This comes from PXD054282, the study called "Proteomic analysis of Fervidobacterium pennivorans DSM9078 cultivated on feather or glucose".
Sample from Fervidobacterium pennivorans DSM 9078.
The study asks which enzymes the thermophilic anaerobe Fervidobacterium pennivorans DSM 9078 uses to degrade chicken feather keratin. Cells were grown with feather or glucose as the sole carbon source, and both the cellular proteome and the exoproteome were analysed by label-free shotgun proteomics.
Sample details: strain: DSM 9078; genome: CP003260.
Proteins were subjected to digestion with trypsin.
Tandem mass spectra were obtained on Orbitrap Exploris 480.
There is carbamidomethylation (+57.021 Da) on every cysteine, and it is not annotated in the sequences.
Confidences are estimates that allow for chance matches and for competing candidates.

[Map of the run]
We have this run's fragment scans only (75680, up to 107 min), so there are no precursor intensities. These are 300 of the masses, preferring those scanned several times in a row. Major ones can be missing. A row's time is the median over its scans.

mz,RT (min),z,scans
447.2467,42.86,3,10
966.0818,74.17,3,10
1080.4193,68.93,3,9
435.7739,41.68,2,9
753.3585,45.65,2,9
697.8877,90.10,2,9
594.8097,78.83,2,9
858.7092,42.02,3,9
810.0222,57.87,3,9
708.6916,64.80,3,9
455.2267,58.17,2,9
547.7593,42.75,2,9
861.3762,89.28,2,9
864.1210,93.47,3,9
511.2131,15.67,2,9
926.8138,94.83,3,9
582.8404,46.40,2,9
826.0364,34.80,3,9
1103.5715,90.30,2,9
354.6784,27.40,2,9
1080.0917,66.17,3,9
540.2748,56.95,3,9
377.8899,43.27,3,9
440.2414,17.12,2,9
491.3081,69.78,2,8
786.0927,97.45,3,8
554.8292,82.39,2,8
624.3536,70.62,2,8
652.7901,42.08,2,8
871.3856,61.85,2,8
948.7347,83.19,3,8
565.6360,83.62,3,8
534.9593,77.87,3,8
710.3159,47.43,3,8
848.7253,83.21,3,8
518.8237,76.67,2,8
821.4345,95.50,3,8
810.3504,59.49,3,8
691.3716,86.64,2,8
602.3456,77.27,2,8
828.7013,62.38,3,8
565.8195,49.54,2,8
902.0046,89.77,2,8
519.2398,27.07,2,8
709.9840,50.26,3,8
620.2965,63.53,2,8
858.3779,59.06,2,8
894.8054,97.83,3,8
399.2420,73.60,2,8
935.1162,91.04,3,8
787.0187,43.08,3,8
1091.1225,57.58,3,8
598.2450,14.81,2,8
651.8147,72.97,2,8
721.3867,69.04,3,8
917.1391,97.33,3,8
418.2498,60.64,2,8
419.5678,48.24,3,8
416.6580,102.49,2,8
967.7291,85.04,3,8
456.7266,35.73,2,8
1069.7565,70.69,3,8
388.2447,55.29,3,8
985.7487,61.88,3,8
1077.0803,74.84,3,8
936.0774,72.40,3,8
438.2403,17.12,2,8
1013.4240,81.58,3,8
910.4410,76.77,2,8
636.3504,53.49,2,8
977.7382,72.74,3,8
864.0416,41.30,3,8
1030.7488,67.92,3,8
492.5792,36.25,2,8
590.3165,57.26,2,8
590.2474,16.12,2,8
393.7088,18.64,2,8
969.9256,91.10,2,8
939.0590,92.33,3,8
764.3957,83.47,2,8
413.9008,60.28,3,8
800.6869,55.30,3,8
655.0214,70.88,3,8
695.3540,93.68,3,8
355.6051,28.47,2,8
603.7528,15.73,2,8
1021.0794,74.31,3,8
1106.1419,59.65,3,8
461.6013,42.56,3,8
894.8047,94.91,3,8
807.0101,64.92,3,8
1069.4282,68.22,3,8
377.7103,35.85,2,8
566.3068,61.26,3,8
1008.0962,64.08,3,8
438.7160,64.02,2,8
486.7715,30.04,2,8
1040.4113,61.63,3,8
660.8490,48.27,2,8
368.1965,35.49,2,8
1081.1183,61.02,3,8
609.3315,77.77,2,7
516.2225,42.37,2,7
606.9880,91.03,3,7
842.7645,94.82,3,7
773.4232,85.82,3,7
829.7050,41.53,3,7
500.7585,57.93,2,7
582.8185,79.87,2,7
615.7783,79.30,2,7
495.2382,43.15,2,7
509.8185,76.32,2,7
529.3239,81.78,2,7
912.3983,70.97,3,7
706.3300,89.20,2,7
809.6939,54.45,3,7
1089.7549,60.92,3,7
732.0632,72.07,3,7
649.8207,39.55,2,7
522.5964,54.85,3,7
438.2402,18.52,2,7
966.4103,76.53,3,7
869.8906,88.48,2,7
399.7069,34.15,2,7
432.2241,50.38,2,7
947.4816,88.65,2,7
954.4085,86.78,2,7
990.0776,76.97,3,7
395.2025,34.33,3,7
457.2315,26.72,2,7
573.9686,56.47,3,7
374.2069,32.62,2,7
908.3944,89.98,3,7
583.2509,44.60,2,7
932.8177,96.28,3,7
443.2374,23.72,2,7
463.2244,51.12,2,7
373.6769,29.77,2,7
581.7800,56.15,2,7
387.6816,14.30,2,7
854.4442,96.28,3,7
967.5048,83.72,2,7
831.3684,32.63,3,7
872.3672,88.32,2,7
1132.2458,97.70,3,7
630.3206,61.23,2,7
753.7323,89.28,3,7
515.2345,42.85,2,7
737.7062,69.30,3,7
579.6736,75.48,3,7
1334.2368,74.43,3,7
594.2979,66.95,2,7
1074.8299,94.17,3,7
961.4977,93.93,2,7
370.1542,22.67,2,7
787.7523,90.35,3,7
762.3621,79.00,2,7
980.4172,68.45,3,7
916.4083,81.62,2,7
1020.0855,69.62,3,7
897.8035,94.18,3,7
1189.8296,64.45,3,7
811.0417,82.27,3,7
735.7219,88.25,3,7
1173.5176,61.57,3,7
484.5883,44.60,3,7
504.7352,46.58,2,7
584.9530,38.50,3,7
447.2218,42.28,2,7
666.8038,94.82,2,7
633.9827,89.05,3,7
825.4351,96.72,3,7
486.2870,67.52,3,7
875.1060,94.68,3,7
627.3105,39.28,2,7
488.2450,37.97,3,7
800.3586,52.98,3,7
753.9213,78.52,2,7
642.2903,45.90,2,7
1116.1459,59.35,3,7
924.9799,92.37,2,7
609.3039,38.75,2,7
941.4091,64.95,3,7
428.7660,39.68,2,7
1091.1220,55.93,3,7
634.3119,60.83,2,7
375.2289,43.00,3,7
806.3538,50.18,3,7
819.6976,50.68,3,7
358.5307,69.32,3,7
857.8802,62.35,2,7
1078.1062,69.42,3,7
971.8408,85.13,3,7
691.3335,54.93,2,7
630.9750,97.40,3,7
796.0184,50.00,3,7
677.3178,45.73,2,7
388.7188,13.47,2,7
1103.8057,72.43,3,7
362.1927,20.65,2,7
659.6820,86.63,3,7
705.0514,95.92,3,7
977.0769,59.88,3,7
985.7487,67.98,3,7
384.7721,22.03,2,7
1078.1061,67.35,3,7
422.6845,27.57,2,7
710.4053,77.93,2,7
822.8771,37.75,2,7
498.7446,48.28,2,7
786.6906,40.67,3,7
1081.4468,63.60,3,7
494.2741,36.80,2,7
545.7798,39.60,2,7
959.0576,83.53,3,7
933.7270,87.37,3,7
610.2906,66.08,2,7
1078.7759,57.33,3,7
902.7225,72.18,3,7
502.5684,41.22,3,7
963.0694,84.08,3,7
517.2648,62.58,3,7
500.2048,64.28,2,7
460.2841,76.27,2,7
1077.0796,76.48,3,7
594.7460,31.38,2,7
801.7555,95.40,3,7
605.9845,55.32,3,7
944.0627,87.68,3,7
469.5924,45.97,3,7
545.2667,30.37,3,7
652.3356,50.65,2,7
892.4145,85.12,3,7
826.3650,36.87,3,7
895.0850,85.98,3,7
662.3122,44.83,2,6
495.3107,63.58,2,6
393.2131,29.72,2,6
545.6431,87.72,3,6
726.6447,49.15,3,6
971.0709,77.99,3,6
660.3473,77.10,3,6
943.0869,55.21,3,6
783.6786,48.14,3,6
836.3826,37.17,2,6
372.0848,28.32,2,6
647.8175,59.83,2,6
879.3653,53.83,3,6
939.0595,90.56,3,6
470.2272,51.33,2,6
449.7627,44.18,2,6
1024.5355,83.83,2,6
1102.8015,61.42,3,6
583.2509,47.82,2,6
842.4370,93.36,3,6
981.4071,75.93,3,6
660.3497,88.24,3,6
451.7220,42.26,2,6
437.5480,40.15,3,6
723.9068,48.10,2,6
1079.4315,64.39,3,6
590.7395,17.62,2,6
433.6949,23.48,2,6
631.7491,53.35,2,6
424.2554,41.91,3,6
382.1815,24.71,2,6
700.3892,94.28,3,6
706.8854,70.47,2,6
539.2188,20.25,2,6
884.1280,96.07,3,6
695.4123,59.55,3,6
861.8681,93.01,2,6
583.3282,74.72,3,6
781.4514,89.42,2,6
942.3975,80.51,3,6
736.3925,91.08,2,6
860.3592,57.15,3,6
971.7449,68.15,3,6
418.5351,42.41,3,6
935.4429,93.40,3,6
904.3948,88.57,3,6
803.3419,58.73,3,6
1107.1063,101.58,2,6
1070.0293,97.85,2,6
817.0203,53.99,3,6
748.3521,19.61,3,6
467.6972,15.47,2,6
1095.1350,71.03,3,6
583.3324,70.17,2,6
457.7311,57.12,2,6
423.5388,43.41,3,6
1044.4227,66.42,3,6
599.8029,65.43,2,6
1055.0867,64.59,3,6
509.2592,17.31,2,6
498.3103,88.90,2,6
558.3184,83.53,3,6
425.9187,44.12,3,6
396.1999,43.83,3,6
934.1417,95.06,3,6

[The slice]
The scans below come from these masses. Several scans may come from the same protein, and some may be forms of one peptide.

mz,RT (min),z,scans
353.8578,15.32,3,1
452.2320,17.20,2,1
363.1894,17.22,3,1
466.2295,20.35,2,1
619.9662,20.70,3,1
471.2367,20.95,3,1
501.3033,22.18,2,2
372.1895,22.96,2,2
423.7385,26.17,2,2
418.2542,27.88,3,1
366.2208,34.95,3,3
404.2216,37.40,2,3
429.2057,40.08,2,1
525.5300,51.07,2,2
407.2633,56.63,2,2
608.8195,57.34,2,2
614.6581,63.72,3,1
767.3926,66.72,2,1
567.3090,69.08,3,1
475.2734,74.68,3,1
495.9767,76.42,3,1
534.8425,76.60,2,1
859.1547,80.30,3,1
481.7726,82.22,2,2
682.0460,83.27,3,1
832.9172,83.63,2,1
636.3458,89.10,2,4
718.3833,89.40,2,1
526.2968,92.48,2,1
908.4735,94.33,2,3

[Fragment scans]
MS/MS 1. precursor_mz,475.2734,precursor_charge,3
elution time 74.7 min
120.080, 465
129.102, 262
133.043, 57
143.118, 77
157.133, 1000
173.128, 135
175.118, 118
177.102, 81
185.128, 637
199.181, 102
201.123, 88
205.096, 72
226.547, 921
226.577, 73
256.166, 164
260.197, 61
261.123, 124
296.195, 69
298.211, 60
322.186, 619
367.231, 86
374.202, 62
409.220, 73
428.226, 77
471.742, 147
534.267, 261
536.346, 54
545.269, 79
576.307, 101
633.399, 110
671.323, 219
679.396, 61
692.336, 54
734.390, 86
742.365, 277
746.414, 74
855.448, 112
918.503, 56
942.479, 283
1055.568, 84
Hits: {"ALALISIAHPDFR": 0.99}
Peaks accounted for: 120.080 (Imm-F); 157.133 (a2); 173.128 (internal IS-28); 175.118 (y1); 185.128 (b2); 201.123 (internal IS); 256.166 (b3); 298.211 (internal LAL); 322.186 (y2); 409.220 (internal SIAH); 428.226 (y7^2); 471.742 (y8^2); 534.267 (y4); 576.307 (y10-17^2); 671.323 (y5); 742.365 (y6); 855.448 (y7); 942.479 (y8); 1055.568 (y9)
Further peaks fit a co-eluting peptide: DGKPFFTPYIIK (3+, m/z 475.93): 260.197 (y2); 536.346 (y4); 545.269 (b5); 633.399 (y5); 692.336 (b6)

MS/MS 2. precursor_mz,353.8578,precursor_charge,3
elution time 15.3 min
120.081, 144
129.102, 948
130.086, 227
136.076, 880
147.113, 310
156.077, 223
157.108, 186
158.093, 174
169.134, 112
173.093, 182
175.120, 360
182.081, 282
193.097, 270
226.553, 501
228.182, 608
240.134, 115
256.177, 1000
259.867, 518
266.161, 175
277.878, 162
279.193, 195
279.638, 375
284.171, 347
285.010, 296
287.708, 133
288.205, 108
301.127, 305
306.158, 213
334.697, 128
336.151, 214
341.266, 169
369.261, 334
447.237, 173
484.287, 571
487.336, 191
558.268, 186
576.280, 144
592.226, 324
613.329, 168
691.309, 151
Hits: {"RVLDEYHK": 0.99}
Peaks accounted for: 120.081 (b2-17^2); 129.102 (y1-18); 130.086 (y1-17); 136.076 (Imm-Y); 147.113 (y1); 228.182 (a2); 256.177 (b2); 266.161 (y2-18); 279.638 (y4-18^2); 284.171 (y2); 301.127 (internal YH); 341.266 (a3); 369.261 (b3); 447.237 (y3); 484.287 (b4); 558.268 (y4-18); 576.280 (y4); 613.329 (b5); 691.309 (y5)

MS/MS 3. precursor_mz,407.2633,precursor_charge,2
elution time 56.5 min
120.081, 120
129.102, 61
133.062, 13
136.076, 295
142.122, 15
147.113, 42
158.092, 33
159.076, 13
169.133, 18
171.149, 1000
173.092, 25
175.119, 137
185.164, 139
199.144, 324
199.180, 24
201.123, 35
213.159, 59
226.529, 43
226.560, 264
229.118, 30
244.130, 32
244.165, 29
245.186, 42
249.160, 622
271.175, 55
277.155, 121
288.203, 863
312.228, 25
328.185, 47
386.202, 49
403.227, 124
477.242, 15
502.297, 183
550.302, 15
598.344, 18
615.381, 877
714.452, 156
Hits: {"VVLVDLR": 0.99}
Peaks accounted for: 158.092 (y1-17); 171.149 (a2); 175.119 (y1); 185.164 (internal VL-28); 199.144 (b2); 201.123 (internal DL-28); 213.159 (internal VL); 229.118 (internal DL); 271.175 (y2-17); 288.203 (y2); 312.228 (b3); 328.185 (internal LVD); 386.202 (y3-17); 403.227 (y3); 502.297 (y4); 615.381 (y5); 714.452 (y6)

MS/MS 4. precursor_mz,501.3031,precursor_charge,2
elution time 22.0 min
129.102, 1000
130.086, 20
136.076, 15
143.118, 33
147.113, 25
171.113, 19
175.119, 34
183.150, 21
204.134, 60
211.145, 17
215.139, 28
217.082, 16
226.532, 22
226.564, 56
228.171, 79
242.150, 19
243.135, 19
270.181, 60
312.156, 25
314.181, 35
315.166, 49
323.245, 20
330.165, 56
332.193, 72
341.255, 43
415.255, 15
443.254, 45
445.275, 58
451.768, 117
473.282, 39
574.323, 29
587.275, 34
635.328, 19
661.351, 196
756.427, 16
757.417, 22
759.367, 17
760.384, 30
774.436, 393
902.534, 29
Hits: {"VKLSEIQGK": 0.99}
Peaks accounted for: 129.102 (y1-18); 130.086 (y1-17); 147.113 (y1); 204.134 (y2); 211.145 (b2-17); 215.139 (internal EI-28); 217.082 (internal SE); 228.171 (b2); 242.150 (internal IQ); 243.135 (internal EI); 312.156 (internal LSE-18); 314.181 (y3-18); 315.166 (y3-17); 323.245 (b3-18); 330.165 (internal LSE); 332.193 (y3); 341.255 (b3); 443.254 (y8-17^2); 445.275 (y4); 451.768 (y8^2); 574.323 (y5); 661.351 (y6); 756.427 (y7-18); 757.417 (y7-17); 774.436 (y7); 902.534 (y8)

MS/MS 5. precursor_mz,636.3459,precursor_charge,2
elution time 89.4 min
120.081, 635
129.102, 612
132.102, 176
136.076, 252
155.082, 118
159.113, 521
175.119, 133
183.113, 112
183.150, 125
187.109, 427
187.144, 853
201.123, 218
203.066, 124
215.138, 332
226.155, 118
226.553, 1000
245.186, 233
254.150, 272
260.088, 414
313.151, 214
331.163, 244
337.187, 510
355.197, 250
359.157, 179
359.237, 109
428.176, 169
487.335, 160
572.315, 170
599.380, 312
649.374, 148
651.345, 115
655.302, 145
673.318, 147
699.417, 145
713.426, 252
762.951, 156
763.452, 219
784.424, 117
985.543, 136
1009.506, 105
Hits: no confident match

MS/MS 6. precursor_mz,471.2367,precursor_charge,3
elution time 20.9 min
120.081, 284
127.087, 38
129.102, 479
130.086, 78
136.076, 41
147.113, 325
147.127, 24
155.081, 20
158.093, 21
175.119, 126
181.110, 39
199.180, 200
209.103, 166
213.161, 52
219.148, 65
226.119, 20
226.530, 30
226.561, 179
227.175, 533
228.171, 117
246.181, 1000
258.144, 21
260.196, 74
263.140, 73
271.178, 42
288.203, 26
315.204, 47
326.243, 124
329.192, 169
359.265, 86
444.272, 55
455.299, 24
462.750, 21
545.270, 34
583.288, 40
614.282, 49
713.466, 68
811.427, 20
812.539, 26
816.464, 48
Hits: no confident match

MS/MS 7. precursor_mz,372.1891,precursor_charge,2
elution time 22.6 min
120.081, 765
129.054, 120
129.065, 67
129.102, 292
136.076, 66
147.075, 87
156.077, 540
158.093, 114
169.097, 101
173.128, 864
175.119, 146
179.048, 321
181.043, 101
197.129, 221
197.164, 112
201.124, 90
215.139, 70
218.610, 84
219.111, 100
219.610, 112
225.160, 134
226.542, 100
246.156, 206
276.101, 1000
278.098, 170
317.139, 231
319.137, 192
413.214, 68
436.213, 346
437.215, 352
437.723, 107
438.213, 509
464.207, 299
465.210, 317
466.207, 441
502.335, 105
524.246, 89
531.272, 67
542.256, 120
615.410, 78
Hits: none found

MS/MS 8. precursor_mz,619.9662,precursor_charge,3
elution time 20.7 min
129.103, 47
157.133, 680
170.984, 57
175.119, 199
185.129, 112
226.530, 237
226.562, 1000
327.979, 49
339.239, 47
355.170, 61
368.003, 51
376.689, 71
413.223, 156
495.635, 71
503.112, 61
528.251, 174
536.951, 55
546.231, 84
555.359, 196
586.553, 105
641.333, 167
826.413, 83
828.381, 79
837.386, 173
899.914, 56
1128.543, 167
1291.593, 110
Hits: {"AIGTSHYSGTGGQLDTHR": 0.90}
Peaks accounted for: 157.133 (a2); 175.119 (y1); 185.129 (b2); 376.689 (y6-17^2); 413.223 (y3); 528.251 (y4); 641.333 (y5); 826.413 (y7); 828.381 (y16-18^2); 837.386 (y16^2); 1128.543 (y11); 1291.593 (y12)

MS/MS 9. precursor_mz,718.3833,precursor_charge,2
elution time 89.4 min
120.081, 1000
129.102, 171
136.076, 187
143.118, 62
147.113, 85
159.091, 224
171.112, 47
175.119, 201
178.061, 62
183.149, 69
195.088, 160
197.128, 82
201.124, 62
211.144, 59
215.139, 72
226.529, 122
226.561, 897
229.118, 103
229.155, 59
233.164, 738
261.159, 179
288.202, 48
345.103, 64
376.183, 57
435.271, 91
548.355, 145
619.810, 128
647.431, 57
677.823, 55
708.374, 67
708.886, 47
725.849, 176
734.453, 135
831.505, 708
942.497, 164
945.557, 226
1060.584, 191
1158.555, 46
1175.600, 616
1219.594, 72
Hits: {"FIDDNPSVLFLR": 0.99}
Peaks accounted for: 120.081 (Imm-F); 175.119 (y1); 201.124 (internal ID-28); 229.118 (internal ID); 233.164 (a2); 261.159 (b2); 288.202 (y2); 345.103 (internal DDN); 376.183 (b3); 435.271 (y3); 548.355 (y4); 734.453 (y6); 831.505 (y7); 945.557 (y8); 1060.584 (y9); 1175.600 (y10)

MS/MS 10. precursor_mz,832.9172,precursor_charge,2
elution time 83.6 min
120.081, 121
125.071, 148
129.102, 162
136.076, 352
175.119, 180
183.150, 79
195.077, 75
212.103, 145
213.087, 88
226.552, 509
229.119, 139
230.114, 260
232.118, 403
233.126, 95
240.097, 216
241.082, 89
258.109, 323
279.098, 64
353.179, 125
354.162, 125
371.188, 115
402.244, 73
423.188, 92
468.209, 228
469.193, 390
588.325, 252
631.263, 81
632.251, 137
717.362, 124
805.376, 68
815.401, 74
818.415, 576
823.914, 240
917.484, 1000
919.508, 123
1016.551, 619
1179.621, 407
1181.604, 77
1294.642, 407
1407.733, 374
Hits: {"QELDYVVTEWGAVR": 0.99}
Peaks accounted for: 136.076 (Imm-Y); 175.119 (y1); 229.119 (internal LD); 230.114 (a2); 240.097 (b2-18); 241.082 (b2-17); 258.109 (b2); 279.098 (internal DY); 353.179 (b3-18); 354.162 (b3-17); 371.188 (b3); 402.244 (y4); 468.209 (b4-18); 469.193 (b4-17); 588.325 (y5); 632.251 (b5-17); 717.362 (y6); 818.415 (y7); 823.914 (parent-18^2); 917.484 (y8); 1016.551 (y9); 1179.621 (y10); 1294.642 (y11); 1407.733 (y12)

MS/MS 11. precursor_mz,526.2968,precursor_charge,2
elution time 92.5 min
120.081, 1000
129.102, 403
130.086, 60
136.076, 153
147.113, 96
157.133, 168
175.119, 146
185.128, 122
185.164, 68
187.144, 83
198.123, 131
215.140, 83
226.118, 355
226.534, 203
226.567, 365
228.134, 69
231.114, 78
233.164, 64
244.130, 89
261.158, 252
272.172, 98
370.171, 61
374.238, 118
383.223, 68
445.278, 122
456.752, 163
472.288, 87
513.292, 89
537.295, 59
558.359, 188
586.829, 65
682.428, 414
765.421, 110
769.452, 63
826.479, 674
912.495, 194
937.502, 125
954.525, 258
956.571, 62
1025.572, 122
Hits: {"PQGSPITVPR": 0.99}
Peaks accounted for: 175.119 (y1); 198.123 (a2); 226.118 (b2); 272.172 (y2); 370.171 (b4); 472.288 (y4); 682.428 (y6); 769.452 (y7); 826.479 (y8); 937.502 (y9-17); 954.525 (y9)

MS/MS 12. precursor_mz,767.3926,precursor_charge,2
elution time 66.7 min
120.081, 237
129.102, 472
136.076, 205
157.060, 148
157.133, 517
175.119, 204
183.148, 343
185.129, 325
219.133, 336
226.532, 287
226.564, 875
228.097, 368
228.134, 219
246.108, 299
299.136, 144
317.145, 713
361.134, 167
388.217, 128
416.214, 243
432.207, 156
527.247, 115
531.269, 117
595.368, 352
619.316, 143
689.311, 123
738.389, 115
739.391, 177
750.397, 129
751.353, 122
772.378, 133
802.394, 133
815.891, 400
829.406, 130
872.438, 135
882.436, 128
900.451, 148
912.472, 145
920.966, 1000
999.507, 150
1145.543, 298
Hits: no peptide assigned

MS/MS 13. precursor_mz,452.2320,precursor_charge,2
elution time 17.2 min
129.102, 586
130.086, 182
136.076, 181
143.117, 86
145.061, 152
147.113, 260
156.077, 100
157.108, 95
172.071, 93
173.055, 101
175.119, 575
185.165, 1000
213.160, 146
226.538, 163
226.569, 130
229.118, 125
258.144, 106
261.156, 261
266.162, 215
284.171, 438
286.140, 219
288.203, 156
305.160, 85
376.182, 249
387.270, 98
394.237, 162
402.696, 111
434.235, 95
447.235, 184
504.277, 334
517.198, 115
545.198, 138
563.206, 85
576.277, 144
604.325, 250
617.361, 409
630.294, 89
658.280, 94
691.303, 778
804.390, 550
Relative to scan 2, this peptide measures about 156.10 Da lighter. The peaks in common include that scan's y1, y2, y3, y4 and y5. Moved by the same mass: scan 2's b3 to 213.160 (b2 here).
Hits: {"VLDEYHK": 0.98}
Peaks accounted for: 129.102 (y1-18); 130.086 (y1-17); 136.076 (Imm-Y); 147.113 (y1); 185.165 (a2); 213.160 (b2); 229.118 (internal LD); 266.162 (y2-18); 284.171 (y2); 402.696 (y6^2); 447.235 (y3); 545.198 (internal DEYH); 576.277 (y4); 691.303 (y5); 804.390 (y6)

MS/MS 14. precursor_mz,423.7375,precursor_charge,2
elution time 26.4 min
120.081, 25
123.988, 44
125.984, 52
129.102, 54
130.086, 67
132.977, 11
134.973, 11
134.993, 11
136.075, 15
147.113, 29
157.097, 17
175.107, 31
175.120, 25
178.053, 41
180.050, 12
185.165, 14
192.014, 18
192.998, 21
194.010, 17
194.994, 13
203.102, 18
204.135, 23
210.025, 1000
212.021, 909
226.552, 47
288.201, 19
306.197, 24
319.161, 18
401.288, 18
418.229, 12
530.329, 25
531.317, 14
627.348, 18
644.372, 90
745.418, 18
Hits: {"TTNELLR": 0.90}
Peaks accounted for: 175.107 (a2); 175.120 (y1); 203.102 (b2); 288.201 (y2); 401.288 (y3); 530.329 (y4); 627.348 (y5-17); 644.372 (y5); 745.418 (y6)

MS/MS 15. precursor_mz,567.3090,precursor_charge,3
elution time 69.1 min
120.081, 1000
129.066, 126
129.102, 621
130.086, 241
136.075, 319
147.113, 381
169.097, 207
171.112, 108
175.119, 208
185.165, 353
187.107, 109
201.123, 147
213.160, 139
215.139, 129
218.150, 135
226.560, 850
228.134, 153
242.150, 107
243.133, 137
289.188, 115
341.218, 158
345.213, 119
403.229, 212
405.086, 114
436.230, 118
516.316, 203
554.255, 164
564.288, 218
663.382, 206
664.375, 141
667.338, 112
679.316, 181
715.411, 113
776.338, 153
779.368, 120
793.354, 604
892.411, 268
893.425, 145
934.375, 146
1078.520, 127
Hits: {"VIQPALSVVNDQNFR": 0.99}
Peaks accounted for: 120.081 (Imm-F); 175.119 (y1); 185.165 (a2); 213.160 (b2); 341.218 (b3); 436.230 (y3); 564.288 (y4); 679.316 (y5); 776.338 (y6-17); 793.354 (y6); 1078.520 (y9)

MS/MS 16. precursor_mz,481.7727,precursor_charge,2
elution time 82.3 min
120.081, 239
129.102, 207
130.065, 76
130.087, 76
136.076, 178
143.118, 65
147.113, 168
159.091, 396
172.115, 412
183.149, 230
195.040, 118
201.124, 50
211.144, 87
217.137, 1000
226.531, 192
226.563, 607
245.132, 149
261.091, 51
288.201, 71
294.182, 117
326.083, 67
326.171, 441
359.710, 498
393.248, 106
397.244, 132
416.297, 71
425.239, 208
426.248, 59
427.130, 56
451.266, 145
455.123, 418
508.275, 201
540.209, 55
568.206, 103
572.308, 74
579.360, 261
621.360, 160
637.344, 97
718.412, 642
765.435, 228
Hits: {"MLPIDVFK": 0.99}
Peaks accounted for: 120.081 (Imm-F); 129.102 (y1-18); 130.087 (y1-17); 147.113 (y1); 217.137 (a2); 245.132 (b2); 294.182 (y2); 326.171 (internal PID); 359.710 (y6^2); 393.248 (y3); 425.239 (internal PIDV); 508.275 (y4); 572.308 (internal PIDVF); 621.360 (y5); 718.412 (y6)

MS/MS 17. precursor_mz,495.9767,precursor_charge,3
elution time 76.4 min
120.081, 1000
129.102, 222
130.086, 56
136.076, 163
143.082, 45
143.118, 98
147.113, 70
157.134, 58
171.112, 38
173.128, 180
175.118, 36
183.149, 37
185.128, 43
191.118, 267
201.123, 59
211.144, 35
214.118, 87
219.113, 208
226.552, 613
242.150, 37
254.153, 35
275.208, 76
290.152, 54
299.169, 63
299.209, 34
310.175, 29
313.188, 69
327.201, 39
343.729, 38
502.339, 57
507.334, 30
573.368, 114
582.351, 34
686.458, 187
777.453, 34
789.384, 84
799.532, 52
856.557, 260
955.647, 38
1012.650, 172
Hits: {"FAAALGVGILANIKK": 0.99}
Peaks accounted for: 120.081 (Imm-F); 129.102 (y1-18); 130.086 (y1-17); 143.082 (internal AA); 143.118 (internal LG-28); 147.113 (y1); 157.134 (internal AL-28); 171.112 (internal LG); 185.128 (internal AL); 191.118 (a2); 214.118 (internal AAA); 219.113 (b2); 242.150 (internal ALG); 275.208 (y2); 290.152 (b3); 299.169 (internal LAN); 313.188 (internal AALG); 327.201 (internal AAAL); 343.729 (y6^2); 502.339 (y4); 573.368 (y5); 686.458 (y6); 799.532 (y7); 856.557 (y8); 955.647 (y9); 1012.650 (y10)

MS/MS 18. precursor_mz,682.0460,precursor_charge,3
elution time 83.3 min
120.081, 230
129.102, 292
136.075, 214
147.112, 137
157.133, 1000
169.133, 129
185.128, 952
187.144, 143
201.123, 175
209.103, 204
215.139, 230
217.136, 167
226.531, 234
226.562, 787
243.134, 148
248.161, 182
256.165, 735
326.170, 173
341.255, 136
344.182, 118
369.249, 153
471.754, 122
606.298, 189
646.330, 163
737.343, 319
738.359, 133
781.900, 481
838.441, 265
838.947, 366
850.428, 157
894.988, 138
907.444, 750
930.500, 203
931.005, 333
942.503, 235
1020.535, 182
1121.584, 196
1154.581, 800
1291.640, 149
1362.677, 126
Compared with scan 1, the neutral mass is about 620.32 Da heavier. The peaks in common include that scan's b2 and b3. Moved by the same mass, divided by the ion's charge: scan 1's y2 to 942.503 (y7 here), y4 to 1154.581 (y9 here), y5 to 1291.640 (y10 here), y6 to 1362.677 (y11 here), y8^2 to 781.900 (y13^2 here).
Hits: {"ALALISIAHPDFRDYLTK": 0.99}
Peaks accounted for: 120.081 (Imm-F); 129.102 (y1-18); 136.075 (Imm-Y); 147.112 (y1); 157.133 (a2); 185.128 (b2); 187.144 (internal LT-28); 201.123 (internal IS); 209.103 (internal AH); 215.139 (internal LT); 248.161 (y2); 256.165 (b3); 341.255 (a4); 369.249 (b4); 471.754 (y7^2); 646.330 (y10^2); 781.900 (y13^2); 838.441 (y14^2); 838.947 (y14^2+i); 894.988 (y15^2); 930.500 (y16^2); 931.005 (y16^2+i); 942.503 (y7); 1154.581 (y9); 1291.640 (y10); 1362.677 (y11)

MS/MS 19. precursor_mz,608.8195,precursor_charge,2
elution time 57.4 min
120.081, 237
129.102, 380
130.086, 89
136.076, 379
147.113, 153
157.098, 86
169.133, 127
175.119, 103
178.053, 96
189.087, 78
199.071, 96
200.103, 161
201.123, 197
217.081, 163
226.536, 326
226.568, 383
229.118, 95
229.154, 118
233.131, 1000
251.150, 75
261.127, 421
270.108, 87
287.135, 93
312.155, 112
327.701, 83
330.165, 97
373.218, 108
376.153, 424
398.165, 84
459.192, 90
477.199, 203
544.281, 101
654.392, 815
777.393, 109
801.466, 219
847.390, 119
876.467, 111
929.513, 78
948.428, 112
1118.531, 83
Hits: {"ESAQFPALPTR": 0.99}
Peaks accounted for: 120.081 (Imm-F); 175.119 (y1); 189.087 (a2); 199.071 (b2-18); 217.081 (b2); 270.108 (b3-18); 287.135 (internal SAQ); 327.701 (y6^2); 373.218 (y3); 398.165 (b4-18); 654.392 (y6); 801.466 (y7); 929.513 (y8)

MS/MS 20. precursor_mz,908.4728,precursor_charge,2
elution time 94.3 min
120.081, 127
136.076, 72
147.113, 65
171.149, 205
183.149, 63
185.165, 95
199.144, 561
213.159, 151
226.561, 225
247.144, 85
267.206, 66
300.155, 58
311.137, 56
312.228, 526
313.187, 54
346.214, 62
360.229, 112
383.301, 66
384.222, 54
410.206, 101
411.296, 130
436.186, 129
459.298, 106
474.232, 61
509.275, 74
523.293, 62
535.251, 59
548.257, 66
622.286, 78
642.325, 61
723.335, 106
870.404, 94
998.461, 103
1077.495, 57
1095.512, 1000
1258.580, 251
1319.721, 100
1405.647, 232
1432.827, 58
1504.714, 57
Hits: {"VVLVFYPGAFTSVCEK": 0.99}
Peaks accounted for: 120.081 (Imm-F); 136.076 (Imm-Y); 147.113 (y1); 171.149 (a2); 185.165 (internal VL-28); 199.144 (b2); 213.159 (internal VL); 247.144 (internal VF); 311.137 (internal FY); 312.228 (b3); 360.229 (internal LVF); 383.301 (a4); 410.206 (internal VFY); 411.296 (b4); 436.186 (y3); 459.298 (internal VLVF); 474.232 (internal PGAFT); 523.293 (internal LVFY); 535.251 (y4); 548.257 (y10^2); 622.286 (y5); 723.335 (y6); 870.404 (y7); 998.461 (y9); 1077.495 (y10-18); 1095.512 (y10); 1258.580 (y11); 1405.647 (y12); 1504.714 (y13)

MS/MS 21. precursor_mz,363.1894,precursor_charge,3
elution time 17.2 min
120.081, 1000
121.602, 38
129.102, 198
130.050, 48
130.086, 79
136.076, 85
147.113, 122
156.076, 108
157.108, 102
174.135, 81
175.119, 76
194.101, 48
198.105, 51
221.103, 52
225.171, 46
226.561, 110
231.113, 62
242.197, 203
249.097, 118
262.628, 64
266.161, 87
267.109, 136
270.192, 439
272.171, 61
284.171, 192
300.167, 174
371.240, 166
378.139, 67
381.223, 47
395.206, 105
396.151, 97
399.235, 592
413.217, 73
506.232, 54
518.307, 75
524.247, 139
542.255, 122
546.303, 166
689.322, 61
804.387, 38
Hits: {"RIEFEEHK": 0.99}
Peaks accounted for: 120.081 (Imm-F); 129.102 (y1-18); 130.086 (y1-17); 147.113 (y1); 198.105 (y3-18^2); 242.197 (a2); 249.097 (internal EH-18); 262.628 (y4-18^2); 266.161 (y2-18); 267.109 (internal EH); 270.192 (b2); 284.171 (y2); 371.240 (a3); 378.139 (internal EEH-18); 381.223 (b3-18); 395.206 (y3-18); 396.151 (internal EEH); 399.235 (b3); 413.217 (y3); 518.307 (a4); 524.247 (y4-18); 542.255 (y4); 546.303 (b4); 689.322 (y5); 804.387 (b6)

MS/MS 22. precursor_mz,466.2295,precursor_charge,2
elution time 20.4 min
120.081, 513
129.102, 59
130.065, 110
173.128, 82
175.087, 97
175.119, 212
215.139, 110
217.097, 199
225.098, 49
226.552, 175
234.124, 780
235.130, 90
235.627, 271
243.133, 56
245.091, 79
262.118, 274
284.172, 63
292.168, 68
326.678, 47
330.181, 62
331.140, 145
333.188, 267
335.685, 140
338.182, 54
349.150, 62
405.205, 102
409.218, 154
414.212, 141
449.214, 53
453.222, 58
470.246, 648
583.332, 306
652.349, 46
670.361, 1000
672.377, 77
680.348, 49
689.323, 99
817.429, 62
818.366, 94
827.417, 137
Compared with scan 21, this peptide measures about 156.10 Da lighter. Shared peaks include that scan's y2 and y5. Shifted by that mass: scan 21's b3 to 243.133 (b2 here).
Hits: {"IEFEEHK": 0.90}
Peaks accounted for: 120.081 (Imm-F); 129.102 (y1-18); 215.139 (a2); 243.133 (b2); 284.172 (y2); 689.323 (y5); 818.366 (y6)
Further peaks fit a co-eluting peptide: NFSIHSAR (2+, m/z 466.24): 175.119 (y1); 262.118 (b2); 333.188 (y3); 349.150 (b3); 470.246 (y4); 583.332 (y5); 670.361 (y6); 817.429 (y7)

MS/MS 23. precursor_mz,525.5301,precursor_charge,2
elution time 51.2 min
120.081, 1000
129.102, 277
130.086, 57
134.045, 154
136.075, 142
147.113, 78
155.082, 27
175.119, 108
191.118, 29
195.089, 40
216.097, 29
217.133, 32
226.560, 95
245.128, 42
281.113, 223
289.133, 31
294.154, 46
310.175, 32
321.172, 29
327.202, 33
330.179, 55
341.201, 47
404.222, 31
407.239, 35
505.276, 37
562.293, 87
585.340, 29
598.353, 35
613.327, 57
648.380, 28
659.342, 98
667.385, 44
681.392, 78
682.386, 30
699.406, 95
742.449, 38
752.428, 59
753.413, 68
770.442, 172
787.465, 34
Hits: not identified

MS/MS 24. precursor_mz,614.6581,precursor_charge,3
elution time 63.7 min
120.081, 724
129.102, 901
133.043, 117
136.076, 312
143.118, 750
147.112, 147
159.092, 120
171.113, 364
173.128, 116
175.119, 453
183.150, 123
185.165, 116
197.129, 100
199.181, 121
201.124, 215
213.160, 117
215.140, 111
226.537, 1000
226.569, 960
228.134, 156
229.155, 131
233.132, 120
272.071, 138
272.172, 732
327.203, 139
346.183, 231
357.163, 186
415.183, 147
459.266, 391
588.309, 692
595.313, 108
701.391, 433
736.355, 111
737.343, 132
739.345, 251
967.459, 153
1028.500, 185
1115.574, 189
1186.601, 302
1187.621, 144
Hits: {"AVEDIKAGDELLEINGR": 0.99}
Peaks accounted for: 143.118 (a2); 171.113 (b2); 175.119 (y1); 346.183 (y3); 415.183 (b4); 459.266 (y4); 588.309 (y5); 701.391 (y6); 1028.500 (b10); 1115.574 (y10); 1186.601 (y11)

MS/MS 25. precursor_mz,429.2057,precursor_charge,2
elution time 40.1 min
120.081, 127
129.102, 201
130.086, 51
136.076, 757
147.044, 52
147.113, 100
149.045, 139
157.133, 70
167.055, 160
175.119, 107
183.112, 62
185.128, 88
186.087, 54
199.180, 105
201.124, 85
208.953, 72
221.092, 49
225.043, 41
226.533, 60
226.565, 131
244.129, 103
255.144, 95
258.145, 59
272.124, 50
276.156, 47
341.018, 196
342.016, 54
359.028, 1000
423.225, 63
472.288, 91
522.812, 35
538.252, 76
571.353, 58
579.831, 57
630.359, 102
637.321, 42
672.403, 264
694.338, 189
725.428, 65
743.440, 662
Hits: {"YGVDFEK": 0.99}
Peaks accounted for: 120.081 (Imm-F); 129.102 (y1-18); 130.086 (y1-17); 136.076 (Imm-Y); 147.113 (y1); 221.092 (b2); 258.145 (y2-18); 272.124 (internal GVD); 276.156 (y2); 423.225 (y3); 538.252 (y4); 637.321 (y5); 694.338 (y6)

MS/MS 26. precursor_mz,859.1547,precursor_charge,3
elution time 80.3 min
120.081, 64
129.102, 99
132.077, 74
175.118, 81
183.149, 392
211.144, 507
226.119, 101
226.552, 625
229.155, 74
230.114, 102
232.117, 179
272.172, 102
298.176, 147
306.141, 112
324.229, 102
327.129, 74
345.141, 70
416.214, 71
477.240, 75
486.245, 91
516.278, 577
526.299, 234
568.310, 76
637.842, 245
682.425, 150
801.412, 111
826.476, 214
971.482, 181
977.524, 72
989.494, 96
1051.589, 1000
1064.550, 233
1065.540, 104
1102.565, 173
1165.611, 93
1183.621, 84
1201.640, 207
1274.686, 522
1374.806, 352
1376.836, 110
Against scan 11, the neutral mass is about 1523.86 Da heavier. The peaks in common include that scan's y1, y2, y6 and y8.
Hits: {"STAKEGQVSTIVPLLPQGSPITVPR": 0.90}
Peaks accounted for: 175.118 (y1); 272.172 (y2); 298.176 (internal SPI); 324.229 (internal PLL); 416.214 (internal QVST); 486.245 (b10-18^2); 526.299 (y10^2); 682.425 (y6); 801.412 (b8); 826.476 (y8); 971.482 (b10-18); 989.494 (b10); 1051.589 (y10); 1102.565 (b11); 1183.621 (b12-18); 1201.640 (b12); 1374.806 (y13)

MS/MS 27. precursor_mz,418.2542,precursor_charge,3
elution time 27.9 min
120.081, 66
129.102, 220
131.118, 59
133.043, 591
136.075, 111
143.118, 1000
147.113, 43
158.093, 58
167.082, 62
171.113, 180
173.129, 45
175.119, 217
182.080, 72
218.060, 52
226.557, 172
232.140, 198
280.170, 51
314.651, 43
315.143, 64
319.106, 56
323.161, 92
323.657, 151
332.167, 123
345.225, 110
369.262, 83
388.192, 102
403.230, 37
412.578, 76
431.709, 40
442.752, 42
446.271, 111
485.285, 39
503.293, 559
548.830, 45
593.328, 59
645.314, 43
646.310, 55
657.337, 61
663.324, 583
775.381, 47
Hits: {"RLVPLDRVER": 0.90}
Peaks accounted for: 158.093 (y1-17); 175.119 (y1); 280.170 (y4^2); 369.262 (b3); 403.230 (y3); 412.578 (parent-17^3); 442.752 (y7^2); 548.830 (y9^2); 657.337 (y5-17)

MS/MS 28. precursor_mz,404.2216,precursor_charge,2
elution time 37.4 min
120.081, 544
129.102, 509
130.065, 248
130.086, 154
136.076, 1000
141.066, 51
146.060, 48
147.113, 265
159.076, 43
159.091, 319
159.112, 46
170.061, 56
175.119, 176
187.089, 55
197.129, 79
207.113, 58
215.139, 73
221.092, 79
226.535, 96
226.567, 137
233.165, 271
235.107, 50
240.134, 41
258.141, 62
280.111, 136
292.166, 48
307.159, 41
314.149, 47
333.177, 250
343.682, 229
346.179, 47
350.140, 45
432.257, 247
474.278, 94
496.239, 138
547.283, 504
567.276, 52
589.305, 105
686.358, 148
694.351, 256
Hits: {"LFDSAVR": 0.95}
Peaks accounted for: 120.081 (Imm-F); 175.119 (y1); 233.165 (a2); 432.257 (y4); 547.283 (y5); 694.351 (y6)

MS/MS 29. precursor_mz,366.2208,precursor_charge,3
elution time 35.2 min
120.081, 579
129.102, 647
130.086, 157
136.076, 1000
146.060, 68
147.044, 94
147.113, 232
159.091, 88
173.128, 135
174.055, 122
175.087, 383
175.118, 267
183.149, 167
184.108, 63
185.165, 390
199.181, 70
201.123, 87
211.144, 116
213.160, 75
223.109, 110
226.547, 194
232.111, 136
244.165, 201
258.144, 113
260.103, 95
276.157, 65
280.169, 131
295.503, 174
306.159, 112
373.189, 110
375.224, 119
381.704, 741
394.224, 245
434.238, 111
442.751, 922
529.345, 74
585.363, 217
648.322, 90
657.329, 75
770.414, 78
Against scan 27, the neutral mass is about 156.10 Da lighter. Shared peaks include that scan's y1, y4^2 and y7^2. Shifted by that mass: scan 27's b3 to 213.160 (b2 here).
Hits: {"LVPLDRVER": 0.99}
Peaks accounted for: 175.118 (y1); 185.165 (a2); 213.160 (b2); 280.169 (y4^2); 295.503 (y7^3); 394.224 (y6^2); 434.238 (y7-17^2); 442.751 (y7^2); 657.329 (y5-17); 770.414 (y6-17)

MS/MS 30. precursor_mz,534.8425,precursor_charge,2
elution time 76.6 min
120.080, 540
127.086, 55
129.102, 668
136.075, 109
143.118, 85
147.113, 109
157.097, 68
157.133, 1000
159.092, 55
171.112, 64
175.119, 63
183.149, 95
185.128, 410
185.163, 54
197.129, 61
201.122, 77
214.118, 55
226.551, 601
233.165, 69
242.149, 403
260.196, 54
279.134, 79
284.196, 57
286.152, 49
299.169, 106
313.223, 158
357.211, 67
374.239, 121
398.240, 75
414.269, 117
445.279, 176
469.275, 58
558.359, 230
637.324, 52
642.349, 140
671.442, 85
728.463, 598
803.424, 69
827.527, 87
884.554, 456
Hits: {"ALGVGILANIK": 0.99}
Peaks accounted for: 129.102 (y1-18); 143.118 (internal LG-28); 147.113 (y1); 157.097 (internal GV); 157.133 (a2); 171.112 (internal LG); 185.128 (b2); 214.118 (internal GVG); 242.149 (b3); 260.196 (y2); 284.196 (internal GIL); 299.169 (internal LAN); 357.211 (y3-17); 374.239 (y3); 398.240 (b5); 414.269 (y8^2); 445.279 (y4); 558.359 (y5); 671.442 (y6); 728.463 (y7); 827.527 (y8); 884.554 (y9)

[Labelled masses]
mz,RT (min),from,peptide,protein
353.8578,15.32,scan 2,RVLDEYHK,PDZ domain-containing protein (H9UCL5)
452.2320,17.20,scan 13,VLDEYHK,PDZ domain-containing protein (H9UCL5)
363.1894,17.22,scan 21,RIEFEEHK,"Multisubunit Na+/H+ antiporter, MnhB subunit (H9UEX2)"
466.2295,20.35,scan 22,IEFEEHK,"Multisubunit Na+/H+ antiporter, MnhB subunit (H9UEX2)"
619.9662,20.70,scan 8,AIGTSHYSGTGGQLDTHR,Acetyl-CoA hydrolase (H9UB70)
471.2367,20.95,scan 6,no label,-
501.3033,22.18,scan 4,VKLSEIQGK,Peroxiredoxin (H9UBI7)
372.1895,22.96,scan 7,no label,-
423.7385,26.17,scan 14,TTNELLR,PDZ domain-containing protein (H9UCL5)
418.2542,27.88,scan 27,RLVPLDRVER,PDZ domain-containing protein (H9UCL5)
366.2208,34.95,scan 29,LVPLDRVER,PDZ domain-containing protein (H9UCL5)
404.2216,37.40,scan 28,LFDSAVR,PDZ domain-containing protein (H9UCL5)
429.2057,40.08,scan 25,YGVDFEK,PDZ domain-containing protein (H9UCL5)
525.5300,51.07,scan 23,no label,-
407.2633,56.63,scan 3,VVLVDLR,PDZ domain-containing protein (H9UCL5)
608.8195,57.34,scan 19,ESAQFPALPTR,PDZ domain-containing protein (H9UCL5)
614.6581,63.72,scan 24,AVEDIKAGDELLEINGR,PDZ domain-containing protein (H9UCL5)
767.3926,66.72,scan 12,no label,-
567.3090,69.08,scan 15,VIQPALSVVNDQNFR,PDZ domain-containing protein (H9UCL5)
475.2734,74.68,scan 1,ALALISIAHPDFR,Acetyl-CoA hydrolase (H9UB70)
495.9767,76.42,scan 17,FAAALGVGILANIKK,"Multisubunit Na+/H+ antiporter, MnhB subunit (H9UEX2)"
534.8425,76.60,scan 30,ALGVGILANIK,"Multisubunit Na+/H+ antiporter, MnhB subunit (H9UEX2)"
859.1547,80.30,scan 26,STAKEGQVSTIVPLLPQGSPITVPR,Acetyl-CoA hydrolase (H9UB70)
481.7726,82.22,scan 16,MLPIDVFK,PDZ domain-containing protein (H9UCL5)
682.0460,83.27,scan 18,ALALISIAHPDFRDYLTK,Acetyl-CoA hydrolase (H9UB70)
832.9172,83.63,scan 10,QELDYVVTEWGAVR,Acetyl-CoA hydrolase (H9UB70)
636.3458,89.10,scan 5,no label,-
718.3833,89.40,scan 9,FIDDNPSVLFLR,Acetyl-CoA hydrolase (H9UB70)
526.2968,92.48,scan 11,PQGSPITVPR,Acetyl-CoA hydrolase (H9UB70)
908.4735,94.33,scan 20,VVLVFYPGAFTSVCEK,Peroxiredoxin (H9UBI7)

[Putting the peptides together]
- Scans 1, 8, 9, 10, 11, 18 and 26: 7 peptides of Acetyl-CoA hydrolase (Ferpe_0634, H9UB70). These scans cover residues 275-286, 321-338, 354-392 and 402-419 of its 427 residues.
- Scans 2, 3, 13, 14, 15, 16, 19, 24, 25, 27, 28 and 29: 12 peptides of PDZ domain-containing protein (Ferpe_1159, H9UCL5). These scans cover residues 34-50, 67-74, 82-104, 133-149, 227-237, 282-288 and 331-344 of its 472 residues.
- Scans 4 and 20: 2 peptides of Peroxiredoxin (Ferpe_0763, H9UBI7). These scans cover residues 21-45 of its 150 residues.
- Scans 17, 21, 22 and 30: 4 peptides of Multisubunit Na+/H+ antiporter, MnhB subunit (Ferpe_2018, H9UEX2). These scans cover residues 89-103 and 105-112 of its 242 residues.